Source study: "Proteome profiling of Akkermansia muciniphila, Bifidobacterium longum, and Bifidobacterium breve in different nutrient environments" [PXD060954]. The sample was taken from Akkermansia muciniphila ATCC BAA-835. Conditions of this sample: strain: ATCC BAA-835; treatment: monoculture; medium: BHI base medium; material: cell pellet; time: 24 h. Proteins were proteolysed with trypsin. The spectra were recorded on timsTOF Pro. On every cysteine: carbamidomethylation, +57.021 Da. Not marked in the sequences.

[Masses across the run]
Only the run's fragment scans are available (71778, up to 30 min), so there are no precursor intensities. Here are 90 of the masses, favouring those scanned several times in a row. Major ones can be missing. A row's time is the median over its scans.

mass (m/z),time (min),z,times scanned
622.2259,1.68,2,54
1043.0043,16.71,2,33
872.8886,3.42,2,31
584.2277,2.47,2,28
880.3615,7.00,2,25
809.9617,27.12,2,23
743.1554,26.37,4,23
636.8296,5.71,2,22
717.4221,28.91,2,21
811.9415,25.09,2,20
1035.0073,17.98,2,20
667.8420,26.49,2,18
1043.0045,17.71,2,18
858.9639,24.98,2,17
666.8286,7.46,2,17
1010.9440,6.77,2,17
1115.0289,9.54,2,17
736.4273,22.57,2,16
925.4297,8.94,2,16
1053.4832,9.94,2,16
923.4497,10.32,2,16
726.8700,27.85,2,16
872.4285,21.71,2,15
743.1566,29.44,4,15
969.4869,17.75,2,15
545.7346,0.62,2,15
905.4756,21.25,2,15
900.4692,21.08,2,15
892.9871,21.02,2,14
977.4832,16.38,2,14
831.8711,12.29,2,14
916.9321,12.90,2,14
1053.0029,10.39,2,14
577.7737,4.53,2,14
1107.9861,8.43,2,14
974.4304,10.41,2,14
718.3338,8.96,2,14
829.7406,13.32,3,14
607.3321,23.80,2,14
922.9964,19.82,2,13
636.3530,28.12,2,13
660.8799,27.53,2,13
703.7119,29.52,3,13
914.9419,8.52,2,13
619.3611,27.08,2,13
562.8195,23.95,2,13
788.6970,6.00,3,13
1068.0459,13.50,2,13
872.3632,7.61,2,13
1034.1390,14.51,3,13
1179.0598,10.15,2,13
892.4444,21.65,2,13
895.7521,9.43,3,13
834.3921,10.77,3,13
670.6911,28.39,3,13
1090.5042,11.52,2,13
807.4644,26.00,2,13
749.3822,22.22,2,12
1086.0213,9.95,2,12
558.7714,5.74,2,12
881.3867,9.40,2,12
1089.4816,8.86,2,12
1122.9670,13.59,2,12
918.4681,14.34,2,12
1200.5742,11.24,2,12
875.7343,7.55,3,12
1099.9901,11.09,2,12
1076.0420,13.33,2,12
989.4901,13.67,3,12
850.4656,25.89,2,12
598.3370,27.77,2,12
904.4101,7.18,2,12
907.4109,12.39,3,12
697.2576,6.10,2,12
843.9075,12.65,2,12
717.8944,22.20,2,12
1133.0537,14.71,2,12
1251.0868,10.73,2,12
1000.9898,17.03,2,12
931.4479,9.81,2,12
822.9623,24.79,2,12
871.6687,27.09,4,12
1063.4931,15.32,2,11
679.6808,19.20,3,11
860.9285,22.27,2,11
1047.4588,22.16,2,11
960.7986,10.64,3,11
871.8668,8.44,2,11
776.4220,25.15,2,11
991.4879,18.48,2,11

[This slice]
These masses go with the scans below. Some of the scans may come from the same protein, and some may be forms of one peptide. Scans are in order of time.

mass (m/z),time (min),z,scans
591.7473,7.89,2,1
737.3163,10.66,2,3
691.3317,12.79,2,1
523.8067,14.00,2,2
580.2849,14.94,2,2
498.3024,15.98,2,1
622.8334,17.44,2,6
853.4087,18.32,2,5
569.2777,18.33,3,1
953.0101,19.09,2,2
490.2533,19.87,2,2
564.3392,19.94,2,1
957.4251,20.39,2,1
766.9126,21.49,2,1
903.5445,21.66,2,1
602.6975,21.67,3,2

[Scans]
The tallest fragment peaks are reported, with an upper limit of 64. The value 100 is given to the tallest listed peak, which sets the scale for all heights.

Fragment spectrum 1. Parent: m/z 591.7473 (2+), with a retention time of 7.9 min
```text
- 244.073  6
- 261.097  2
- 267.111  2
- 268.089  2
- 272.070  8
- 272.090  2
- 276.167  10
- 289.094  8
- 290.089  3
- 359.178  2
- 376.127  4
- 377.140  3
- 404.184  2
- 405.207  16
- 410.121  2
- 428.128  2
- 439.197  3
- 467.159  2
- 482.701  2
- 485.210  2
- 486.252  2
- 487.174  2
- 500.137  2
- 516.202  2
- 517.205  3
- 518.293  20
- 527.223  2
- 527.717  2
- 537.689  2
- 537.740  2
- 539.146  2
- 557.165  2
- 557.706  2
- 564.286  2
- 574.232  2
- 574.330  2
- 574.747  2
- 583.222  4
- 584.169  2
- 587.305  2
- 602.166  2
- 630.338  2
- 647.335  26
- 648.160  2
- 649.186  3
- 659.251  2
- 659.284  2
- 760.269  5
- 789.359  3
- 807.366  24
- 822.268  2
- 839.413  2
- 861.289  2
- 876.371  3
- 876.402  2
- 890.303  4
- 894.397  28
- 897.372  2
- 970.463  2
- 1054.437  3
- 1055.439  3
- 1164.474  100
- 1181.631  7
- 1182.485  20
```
Sequence: QCSCELETR 0.99
Source protein: PA14 domain-containing protein (Amuc_0084, B2ULE0)
Annotated peaks: y2 276.17, y3 405.21, y4 518.29, y5 647.34, y6 807.37, y6²⁺ 404.18, y7 894.40, y8 1054.44, y8²⁺ 527.72, b2 289.09, b3 376.13, y6-H2O 789.36, b2-NH3 272.07, b6-H2O 760.27, b7-NH3 890.30, a2 261.10, parent 1182.49, y8 iso1 1055.44

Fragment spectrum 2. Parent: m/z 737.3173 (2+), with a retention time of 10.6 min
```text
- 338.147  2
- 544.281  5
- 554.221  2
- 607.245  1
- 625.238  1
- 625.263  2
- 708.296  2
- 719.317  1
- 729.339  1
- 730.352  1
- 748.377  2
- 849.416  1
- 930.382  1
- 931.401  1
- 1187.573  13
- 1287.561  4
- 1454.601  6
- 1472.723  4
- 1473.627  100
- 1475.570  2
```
Sequence: unknown

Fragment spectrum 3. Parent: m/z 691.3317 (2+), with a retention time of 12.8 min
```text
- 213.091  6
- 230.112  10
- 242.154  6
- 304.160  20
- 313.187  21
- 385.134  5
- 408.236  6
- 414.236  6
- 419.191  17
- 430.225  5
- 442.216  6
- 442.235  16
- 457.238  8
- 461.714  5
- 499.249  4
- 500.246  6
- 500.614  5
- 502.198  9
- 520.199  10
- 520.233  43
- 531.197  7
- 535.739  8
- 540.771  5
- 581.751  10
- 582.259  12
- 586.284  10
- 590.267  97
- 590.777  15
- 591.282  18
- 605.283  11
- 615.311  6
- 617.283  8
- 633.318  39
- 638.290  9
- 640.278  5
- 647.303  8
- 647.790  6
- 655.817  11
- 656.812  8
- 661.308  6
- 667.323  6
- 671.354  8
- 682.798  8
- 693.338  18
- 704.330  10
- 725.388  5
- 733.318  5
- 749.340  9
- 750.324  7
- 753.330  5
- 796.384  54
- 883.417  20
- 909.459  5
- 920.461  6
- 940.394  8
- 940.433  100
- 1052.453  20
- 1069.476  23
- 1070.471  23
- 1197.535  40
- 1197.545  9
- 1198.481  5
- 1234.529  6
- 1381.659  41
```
Sequence: ALQEGSYLTDER 0.99
Source protein: NAD kinase (nadK, B2UQM1)
Annotated peaks: y2 304.16, y3 419.19, y4 520.23, y5 633.32, y6 796.38, y7 883.42, y7²⁺ 442.22, y8 940.43, y9 1069.48, y10 1197.54, y11²⁺ 655.82, b3 313.19, b4 442.24, b5 499.25, b6 586.28, b7 749.34, y5-H2O 615.31, y8-H2O²⁺ 461.71, y9-NH3 1052.45, y10-H2O²⁺ 590.27, y11-NH3²⁺ 647.30, a4 414.24, parent 1381.66, y9 iso1 1070.47

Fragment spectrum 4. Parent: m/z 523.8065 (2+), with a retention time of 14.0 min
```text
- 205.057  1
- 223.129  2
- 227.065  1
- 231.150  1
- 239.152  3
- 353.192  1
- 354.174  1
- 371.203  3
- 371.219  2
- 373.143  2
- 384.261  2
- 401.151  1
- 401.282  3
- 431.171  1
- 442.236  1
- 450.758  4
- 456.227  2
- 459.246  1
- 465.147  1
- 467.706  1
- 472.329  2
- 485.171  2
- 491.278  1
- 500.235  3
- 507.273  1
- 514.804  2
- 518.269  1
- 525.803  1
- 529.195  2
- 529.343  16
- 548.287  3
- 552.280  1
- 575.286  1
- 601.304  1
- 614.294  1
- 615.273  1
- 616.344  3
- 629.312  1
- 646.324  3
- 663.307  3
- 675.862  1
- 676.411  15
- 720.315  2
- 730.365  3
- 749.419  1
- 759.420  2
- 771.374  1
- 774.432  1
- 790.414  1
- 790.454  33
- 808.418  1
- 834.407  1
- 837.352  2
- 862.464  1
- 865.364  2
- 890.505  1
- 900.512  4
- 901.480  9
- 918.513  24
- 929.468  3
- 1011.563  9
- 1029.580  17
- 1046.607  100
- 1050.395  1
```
Sequence: KQNFGALLR 0.99
Source protein: NAD kinase (nadK, B2UQM1)
Annotated peaks: y3 401.28, y4 472.33, y5 529.34, y6 676.41, y7 790.45, y8 918.51, b3 371.20, b4 518.27, b5 575.29, b6 646.32, b7 759.42, y3-NH3 384.26, y8-NH3 901.48, b2-H2O 239.15, b3-H2O 353.19, b3-NH3 354.17, b6-NH3 629.31, parent-H2O²⁺ 514.80, parent 1046.61

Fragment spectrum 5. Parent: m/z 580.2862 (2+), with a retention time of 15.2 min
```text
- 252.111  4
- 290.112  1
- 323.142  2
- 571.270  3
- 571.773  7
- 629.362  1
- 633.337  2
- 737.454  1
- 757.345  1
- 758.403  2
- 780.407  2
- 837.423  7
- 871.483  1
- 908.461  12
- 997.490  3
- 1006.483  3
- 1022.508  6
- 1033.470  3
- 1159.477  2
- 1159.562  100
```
Sequence: HNAGFMVLDR 0.99
Source protein: Peptidyl-tRNA hydrolase (pth, B2UPQ2)
Annotated peaks: y5 633.34, y6 780.41, y7 837.42, y8 908.46, y9 1022.51, b2 252.11, b3 323.14, b7 757.35, parent-NH3²⁺ 571.77, parent 1159.56

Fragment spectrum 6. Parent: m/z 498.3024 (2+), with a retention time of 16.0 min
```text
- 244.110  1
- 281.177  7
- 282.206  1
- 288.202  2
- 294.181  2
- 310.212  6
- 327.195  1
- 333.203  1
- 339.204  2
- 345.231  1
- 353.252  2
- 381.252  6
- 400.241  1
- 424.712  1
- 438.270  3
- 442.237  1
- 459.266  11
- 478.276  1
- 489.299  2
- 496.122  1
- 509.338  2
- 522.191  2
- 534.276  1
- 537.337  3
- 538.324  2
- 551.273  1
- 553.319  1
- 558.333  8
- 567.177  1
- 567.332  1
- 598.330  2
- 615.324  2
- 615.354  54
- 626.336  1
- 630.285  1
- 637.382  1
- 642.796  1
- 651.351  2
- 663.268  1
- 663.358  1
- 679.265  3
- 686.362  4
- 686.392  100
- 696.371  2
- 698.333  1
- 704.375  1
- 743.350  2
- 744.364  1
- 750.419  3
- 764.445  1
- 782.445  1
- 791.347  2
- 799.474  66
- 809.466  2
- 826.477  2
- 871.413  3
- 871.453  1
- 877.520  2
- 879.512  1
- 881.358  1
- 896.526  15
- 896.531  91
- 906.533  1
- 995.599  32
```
Sequence: VPLAGVNLGR 0.99
Source protein: NAD kinase (nadK, B2UQM1)
Annotated peaks: y4 459.27, y5 558.33, y6 615.35, y7 686.39, y8 799.47, y8²⁺ 400.24, y9 896.53, b3 310.21, b4 381.25, b5 438.27, b6 537.34, y4-NH3 442.24, y6-NH3 598.33, y8-NH3 782.45, a4 353.25, parent-H2O²⁺ 489.30, parent 995.60, int. PLAG 339.20

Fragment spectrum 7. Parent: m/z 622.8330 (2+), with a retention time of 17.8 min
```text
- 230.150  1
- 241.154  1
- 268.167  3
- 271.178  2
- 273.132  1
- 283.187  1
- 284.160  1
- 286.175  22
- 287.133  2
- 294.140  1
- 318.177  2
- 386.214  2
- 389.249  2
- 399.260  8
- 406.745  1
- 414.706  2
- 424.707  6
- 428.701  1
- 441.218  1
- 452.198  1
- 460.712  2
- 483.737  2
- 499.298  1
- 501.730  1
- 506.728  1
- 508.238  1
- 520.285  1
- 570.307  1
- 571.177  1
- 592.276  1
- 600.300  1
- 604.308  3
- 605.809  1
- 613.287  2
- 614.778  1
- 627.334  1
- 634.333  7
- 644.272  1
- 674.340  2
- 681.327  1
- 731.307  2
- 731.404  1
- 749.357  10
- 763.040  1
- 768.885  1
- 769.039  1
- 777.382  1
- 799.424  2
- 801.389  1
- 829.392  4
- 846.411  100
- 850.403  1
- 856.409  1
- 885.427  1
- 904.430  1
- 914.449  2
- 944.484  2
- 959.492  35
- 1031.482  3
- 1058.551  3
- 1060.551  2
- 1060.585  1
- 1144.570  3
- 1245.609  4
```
Sequence: SVVLPDNMTIR 0.99
Source protein: NAD kinase (nadK, B2UQM1)
Annotated peaks: y3 389.25, y4 520.29, y5 634.33, y6 749.36, y7 846.41, y8 959.49, y9 1058.55, b3 286.18, b4 399.26, b8 856.41, y2-NH3 271.18, y7-NH3 829.39, y7-H2O²⁺ 414.71, y10-H2O²⁺ 570.31, b3-H2O 268.17

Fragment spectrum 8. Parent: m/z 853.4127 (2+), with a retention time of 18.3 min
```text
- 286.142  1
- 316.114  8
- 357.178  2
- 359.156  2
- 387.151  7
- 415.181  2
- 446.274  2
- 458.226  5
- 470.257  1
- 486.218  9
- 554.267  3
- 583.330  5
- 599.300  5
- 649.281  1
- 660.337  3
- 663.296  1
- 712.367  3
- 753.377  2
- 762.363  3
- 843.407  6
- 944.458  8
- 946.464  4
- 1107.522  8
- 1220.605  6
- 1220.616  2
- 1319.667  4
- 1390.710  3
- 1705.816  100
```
Sequence: AEDAVLYTMEHGITR 0.99
Source protein: Peptidyl-tRNA hydrolase (pth, B2UPQ2)
Annotated peaks: y4 446.27, y5 583.33, y6 712.37, y7 843.41, y8 944.46, y9 1107.52, y9²⁺ 554.27, y10 1220.61, y11 1319.67, y11²⁺ 660.34, y12 1390.71, y13²⁺ 753.38, b3 316.11, b4 387.15, b5 486.22, b6 599.30, b7 762.36, a4 359.16, a5 458.23, parent 1705.82, int. EDAV 415.18

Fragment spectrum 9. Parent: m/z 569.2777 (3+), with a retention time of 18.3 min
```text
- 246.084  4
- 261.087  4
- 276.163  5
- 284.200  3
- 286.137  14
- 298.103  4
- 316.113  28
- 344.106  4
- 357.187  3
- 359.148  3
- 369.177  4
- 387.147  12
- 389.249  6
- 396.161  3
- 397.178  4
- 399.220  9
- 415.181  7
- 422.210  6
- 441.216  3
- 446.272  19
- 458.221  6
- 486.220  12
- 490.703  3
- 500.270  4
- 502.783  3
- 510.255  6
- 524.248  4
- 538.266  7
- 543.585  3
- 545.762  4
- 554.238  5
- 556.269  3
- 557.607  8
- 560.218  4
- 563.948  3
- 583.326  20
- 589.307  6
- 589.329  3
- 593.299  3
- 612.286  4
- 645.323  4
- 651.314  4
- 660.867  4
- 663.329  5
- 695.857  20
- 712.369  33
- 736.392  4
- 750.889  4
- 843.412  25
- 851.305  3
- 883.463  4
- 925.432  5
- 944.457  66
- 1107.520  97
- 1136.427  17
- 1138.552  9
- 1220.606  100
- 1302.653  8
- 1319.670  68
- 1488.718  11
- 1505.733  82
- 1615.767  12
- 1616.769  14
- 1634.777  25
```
Same neutral mass as scan 8, in a different charge state and at about the same time. Recurring here: that scan's y4, y5, y6, y7, y8, y9, y10 and y11.
Sequence: AEDAVLYTMEHGITR 0.99
Source protein: Peptidyl-tRNA hydrolase (pth, B2UPQ2)
Annotated peaks: y2 276.16, y3 389.25, y4 446.27, y5 583.33, y6 712.37, y7 843.41, y7²⁺ 422.21, y8 944.46, y9 1107.52, y10 1220.61, y11 1319.67, y12²⁺ 695.86, y13 1505.73, y14 1634.78, b3 316.11, b4 387.15, b5 486.22, y11-NH3 1302.65, y13-NH3 1488.72, y14-H2O 1616.77, b3-H2O 298.10, a5 458.22, int. ME 261.09, int. DAV 286.14, int. DAVL 399.22, int. EDAV 415.18

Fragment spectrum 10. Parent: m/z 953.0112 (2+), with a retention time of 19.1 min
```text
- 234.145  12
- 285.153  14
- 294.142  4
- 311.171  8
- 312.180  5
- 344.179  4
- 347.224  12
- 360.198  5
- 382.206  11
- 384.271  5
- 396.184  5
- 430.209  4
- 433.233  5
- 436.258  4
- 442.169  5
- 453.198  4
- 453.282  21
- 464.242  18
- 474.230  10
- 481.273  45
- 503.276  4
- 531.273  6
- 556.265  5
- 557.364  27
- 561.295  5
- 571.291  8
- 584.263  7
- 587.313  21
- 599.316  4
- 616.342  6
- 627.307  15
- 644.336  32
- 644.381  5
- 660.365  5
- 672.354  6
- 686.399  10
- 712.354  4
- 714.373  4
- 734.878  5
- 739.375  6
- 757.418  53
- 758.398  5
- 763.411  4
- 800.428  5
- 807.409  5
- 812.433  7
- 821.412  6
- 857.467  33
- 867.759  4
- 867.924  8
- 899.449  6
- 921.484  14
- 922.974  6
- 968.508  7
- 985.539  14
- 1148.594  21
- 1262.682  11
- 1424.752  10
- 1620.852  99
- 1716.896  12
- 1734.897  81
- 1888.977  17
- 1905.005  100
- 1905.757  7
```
Sequence: AVNPVYIYQGNEPLISK 0.99
Source protein: PA14 domain-containing protein (Amuc_0084, B2ULE0)
Annotated peaks: y2 234.15, y3 347.22, y5 557.36, y6 686.40, y8 857.47, y9 985.54, y10 1148.59, y12 1424.75, y14 1620.85, y15 1734.90, b3 285.15, b4 382.21, b5 481.27, b6 644.34, b7 757.42, y9-NH3 968.51, y15-H2O 1716.90, b5-NH3 464.24, b6-NH3 627.31, a5 453.28, a6 616.34, parent 1905.01, int. VNP 311.17, int. NPVY 474.23

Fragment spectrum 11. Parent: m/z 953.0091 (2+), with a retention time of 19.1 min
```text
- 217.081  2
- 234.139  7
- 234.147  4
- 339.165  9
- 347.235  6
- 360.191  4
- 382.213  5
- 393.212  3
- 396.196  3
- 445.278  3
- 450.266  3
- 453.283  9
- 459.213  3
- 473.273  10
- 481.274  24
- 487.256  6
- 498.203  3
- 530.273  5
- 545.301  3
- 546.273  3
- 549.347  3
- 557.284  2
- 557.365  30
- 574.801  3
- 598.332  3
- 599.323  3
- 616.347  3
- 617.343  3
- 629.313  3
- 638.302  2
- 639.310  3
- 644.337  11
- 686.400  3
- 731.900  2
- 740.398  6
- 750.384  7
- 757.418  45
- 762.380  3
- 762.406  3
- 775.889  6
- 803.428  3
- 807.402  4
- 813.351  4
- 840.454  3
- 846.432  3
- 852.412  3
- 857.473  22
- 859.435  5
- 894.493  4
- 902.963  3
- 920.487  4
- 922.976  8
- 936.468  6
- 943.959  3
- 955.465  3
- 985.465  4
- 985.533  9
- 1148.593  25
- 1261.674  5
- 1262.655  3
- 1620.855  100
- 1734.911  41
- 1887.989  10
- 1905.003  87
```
Same precursor as scan 10 and at about the same time. Recurring here: scan 10's y2, y5, y6, y8, y9, y10, y14 and y15.
Sequence: AVNPVYIYQGNEPLISK 0.99
Source protein: PA14 domain-containing protein (Amuc_0084, B2ULE0)
Annotated peaks: y2 234.15, y3 347.24, y5 557.37, y6 686.40, y8 857.47, y9 985.53, y10 1148.59, y10²⁺ 574.80, y11 1261.67, y13²⁺ 762.41, y14 1620.86, y15 1734.91, b4 382.21, b5 481.27, b6 644.34, b7 757.42, b8 920.49, y8-NH3 840.45, y15-NH3²⁺ 859.44, b7-NH3 740.40, a5 453.28, a6 616.35, parent 1905.00, int. PVY 360.19, int. PVYI 473.27

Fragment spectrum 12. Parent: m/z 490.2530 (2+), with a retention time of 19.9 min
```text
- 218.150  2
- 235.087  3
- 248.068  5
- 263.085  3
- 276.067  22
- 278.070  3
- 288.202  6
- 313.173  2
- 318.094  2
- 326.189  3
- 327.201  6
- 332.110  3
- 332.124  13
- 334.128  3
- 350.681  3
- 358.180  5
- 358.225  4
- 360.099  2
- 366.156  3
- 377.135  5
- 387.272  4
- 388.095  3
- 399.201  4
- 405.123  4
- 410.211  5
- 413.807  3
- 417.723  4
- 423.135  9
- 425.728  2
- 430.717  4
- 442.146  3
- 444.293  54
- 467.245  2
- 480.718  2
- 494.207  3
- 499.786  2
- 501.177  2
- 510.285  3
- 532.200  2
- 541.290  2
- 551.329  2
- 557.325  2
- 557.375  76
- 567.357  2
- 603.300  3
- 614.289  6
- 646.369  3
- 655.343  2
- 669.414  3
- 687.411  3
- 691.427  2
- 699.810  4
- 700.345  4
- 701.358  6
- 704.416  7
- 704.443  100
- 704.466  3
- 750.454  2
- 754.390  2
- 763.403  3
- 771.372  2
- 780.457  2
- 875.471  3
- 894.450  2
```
Sequence: DCFLGVLR 0.99
Source protein: PA14 domain-containing protein (Amuc_0084, B2ULE0)
Annotated peaks: y2 288.20, y3 387.27, y4 444.29, y5 557.38, y6 704.44, b2 276.07, b3 423.14, y6-NH3 687.41, b3-H2O 405.12, a2 248.07

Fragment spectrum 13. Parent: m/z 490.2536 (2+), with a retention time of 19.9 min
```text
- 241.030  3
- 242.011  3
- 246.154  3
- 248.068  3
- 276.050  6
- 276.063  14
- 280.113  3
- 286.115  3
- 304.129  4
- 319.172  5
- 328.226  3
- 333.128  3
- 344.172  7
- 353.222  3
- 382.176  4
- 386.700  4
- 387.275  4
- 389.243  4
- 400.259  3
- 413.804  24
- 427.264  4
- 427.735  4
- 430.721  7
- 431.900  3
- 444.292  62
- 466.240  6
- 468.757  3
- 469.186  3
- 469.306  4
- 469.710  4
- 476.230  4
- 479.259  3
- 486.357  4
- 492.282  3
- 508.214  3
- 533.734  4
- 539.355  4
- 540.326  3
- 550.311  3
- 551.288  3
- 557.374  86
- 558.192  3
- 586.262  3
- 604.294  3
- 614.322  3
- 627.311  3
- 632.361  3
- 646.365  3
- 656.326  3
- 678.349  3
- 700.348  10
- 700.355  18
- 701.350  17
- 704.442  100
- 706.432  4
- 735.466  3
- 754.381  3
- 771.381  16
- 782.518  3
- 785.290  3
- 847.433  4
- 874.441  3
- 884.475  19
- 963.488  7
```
Same precursor as scan 12 and at about the same time. The peaks in common include scan 12's b2, y3, y4, y5 and y6.
Sequence: DCFLGVLR 0.99
Source protein: PA14 domain-containing protein (Amuc_0084, B2ULE0)
Annotated peaks: y3 387.28, y4 444.29, y5 557.37, y6 704.44, b2 276.06, y4-NH3 427.26, y7-NH3 847.43, a2 248.07

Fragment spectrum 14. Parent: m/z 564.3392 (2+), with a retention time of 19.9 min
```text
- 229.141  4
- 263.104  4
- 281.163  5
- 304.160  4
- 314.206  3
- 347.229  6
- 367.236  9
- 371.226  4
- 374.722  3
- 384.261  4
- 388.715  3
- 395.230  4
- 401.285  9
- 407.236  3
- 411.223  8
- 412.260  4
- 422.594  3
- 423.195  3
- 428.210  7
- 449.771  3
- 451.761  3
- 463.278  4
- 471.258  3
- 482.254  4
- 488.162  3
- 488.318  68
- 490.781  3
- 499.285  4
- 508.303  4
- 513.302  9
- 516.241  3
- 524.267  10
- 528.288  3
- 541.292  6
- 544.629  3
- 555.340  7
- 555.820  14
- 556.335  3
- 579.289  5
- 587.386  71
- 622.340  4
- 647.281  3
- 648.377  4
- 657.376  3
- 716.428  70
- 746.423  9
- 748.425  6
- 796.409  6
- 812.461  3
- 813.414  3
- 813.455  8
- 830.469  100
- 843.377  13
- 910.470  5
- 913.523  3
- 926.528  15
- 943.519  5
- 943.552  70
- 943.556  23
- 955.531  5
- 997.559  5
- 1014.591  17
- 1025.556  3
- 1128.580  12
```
Sequence: LALNEVSLIR 0.99
Source protein: NAD kinase (nadK, B2UQM1)
Annotated peaks: y3 401.29, y4 488.32, y5 587.39, y6 716.43, y7 830.47, y8 943.56, y9 1014.59, b5 541.29, y3-NH3 384.26, y7-H2O 812.46, y8-NH3 926.53, y8-H2O²⁺ 463.28, y9-NH3 997.56, y9-NH3²⁺ 499.29, b4-NH3 395.23, b5-NH3 524.27, a5 513.30, parent-H2O²⁺ 555.34, int. SLI 314.21, int. ALNE 428.21

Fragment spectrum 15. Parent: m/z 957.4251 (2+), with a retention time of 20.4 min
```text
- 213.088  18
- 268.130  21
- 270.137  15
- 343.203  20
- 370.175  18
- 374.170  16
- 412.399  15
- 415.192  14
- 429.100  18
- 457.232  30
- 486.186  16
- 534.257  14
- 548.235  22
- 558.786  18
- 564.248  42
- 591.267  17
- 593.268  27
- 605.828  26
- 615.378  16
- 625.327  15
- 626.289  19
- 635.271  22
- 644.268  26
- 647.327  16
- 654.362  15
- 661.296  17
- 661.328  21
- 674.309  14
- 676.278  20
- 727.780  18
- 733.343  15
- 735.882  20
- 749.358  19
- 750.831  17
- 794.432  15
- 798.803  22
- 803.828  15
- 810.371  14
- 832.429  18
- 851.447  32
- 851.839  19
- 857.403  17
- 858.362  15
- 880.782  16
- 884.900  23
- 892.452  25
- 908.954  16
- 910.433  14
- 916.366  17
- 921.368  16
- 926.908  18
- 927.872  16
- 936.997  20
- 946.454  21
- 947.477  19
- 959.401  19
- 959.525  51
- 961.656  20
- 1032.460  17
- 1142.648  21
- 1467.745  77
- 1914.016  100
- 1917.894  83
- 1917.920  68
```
Sequence: PSTFMNESGLCVGPMMR 0.50; else PATFM[Oxidation]NESGLCVGPMMR 0.10
Different peptides fit this precursor.
Source protein: Peptidyl-tRNA hydrolase (pth, B2UPQ2), if the peptide is right
Annotated peaks (top candidate): y4 534.26, y5 591.27, b5 564.25, b3-H2O 268.13, b4-H2O 415.19

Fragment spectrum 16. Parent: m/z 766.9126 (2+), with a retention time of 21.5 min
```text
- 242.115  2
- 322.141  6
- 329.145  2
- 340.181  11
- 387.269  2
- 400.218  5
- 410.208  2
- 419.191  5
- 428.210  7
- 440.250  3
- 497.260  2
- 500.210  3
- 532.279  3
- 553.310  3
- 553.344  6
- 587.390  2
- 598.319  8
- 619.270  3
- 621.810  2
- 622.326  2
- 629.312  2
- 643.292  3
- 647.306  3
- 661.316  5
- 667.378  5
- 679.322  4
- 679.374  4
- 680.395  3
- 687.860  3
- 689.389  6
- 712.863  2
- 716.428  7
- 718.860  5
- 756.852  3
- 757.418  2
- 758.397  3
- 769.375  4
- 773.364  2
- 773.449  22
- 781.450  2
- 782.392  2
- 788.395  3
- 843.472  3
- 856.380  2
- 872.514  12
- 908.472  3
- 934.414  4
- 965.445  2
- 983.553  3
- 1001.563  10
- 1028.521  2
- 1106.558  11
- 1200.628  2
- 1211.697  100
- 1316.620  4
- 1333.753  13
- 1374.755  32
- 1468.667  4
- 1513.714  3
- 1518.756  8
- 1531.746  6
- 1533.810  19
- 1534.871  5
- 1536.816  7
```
Sequence: SAYPIEVGESLVIR 0.90
Source protein: NAD kinase (nadK, B2UQM1)
Annotated peaks: y3 387.27, y5 587.39, y6 716.43, y7 773.45, y8 872.51, y9 1001.56, y11 1211.70, y12 1374.76, b3 322.14, b4 419.19, b5 532.28, b6 661.32, y9-H2O 983.55, y12-NH3²⁺ 679.37, parent-NH3²⁺ 758.40

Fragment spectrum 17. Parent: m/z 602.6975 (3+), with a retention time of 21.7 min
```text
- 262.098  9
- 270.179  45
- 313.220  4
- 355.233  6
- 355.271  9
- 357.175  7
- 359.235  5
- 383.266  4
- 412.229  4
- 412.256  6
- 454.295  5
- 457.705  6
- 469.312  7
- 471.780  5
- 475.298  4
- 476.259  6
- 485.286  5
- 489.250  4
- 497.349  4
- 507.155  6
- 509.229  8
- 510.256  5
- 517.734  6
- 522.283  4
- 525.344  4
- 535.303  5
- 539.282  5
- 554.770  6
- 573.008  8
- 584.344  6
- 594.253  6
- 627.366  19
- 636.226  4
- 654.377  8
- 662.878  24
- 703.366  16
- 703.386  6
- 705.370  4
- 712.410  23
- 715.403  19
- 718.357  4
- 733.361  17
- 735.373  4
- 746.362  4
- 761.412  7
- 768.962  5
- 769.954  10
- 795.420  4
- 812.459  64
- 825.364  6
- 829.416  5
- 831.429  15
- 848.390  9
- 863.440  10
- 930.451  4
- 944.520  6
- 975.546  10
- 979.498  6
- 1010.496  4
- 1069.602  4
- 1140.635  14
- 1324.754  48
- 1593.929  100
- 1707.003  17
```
Sequence: VIGLVALAEKPGLGEALR 0.99
Source protein: NAD kinase (nadK, B2UQM1)
Annotated peaks: y3 359.24, y7 715.40, y8 812.46, y10 1069.60, y10²⁺ 535.30, y11 1140.64, y12²⁺ 627.37, y13 1324.75, y13²⁺ 662.88, y14²⁺ 712.41, y15²⁺ 768.96, y16 1593.93, y17 1707.00, b3 270.18, b4 383.27, y13-NH3²⁺ 654.38, a4 355.27, int. VALA 355.23, int. GLGE 357.18

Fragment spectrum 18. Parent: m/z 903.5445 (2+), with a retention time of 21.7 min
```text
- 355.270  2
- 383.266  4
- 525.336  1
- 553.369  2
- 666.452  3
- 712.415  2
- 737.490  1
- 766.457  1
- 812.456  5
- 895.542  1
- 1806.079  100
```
Same neutral mass as scan 17, at another charge and at about the same time. Recurring here: scan 17's b4, y8 and y14²⁺.
Sequence: VIGLVALAEKPGLGEALR 0.90
Source protein: NAD kinase (nadK, B2UQM1)
Annotated peaks: y8 812.46, y14²⁺ 712.42, b4 383.27, b6 553.37, b7 666.45, b8 737.49, a4 355.27, parent 1806.08

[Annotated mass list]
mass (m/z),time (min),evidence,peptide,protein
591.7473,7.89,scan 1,QCSCELETR,PA14 domain-containing protein (B2ULE0)
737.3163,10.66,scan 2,unknown,-
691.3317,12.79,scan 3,ALQEGSYLTDER,nadK
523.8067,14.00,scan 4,KQNFGALLR,nadK
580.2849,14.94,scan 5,HNAGFMVLDR,pth
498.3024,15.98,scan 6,VPLAGVNLGR,nadK
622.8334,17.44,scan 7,SVVLPDNMTIR,nadK
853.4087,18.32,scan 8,AEDAVLYTMEHGITR,pth
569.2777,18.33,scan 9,AEDAVLYTMEHGITR,pth
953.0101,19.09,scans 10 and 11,AVNPVYIYQGNEPLISK,PA14 domain-containing protein (B2ULE0)
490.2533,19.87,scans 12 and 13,DCFLGVLR,PA14 domain-containing protein (B2ULE0)
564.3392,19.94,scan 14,LALNEVSLIR,nadK
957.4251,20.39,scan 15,PSTFMNESGLCVGPMMR (uncertain),"pth, if the peptide is right"
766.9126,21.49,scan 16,SAYPIEVGESLVIR,nadK
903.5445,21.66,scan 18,VIGLVALAEKPGLGEALR,nadK
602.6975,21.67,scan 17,VIGLVALAEKPGLGEALR,nadK

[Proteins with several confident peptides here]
- Scans 1, 10, 11, 12 and 13: 3 peptides of PA14 domain-containing protein (Amuc_0084, B2ULE0). These scans cover residues 10-26, 516-524 and 532-539 of its 547 residues.
- Scans 3, 4, 6, 7, 14, 16, 17 and 18: 7 peptides of NAD kinase (nadK, B2UQM1). These scans cover residues 10-27, 80-89, 107-118, 138-147, 214-224, 245-258 and 271-279 of its 294 residues.
- Scans 5, 8 and 9: 2 peptides of Peptidyl-tRNA hydrolase (pth, B2UPQ2). These scans cover residues 23-32 and 166-180 of its 190 residues. Scan 15 may belong here too.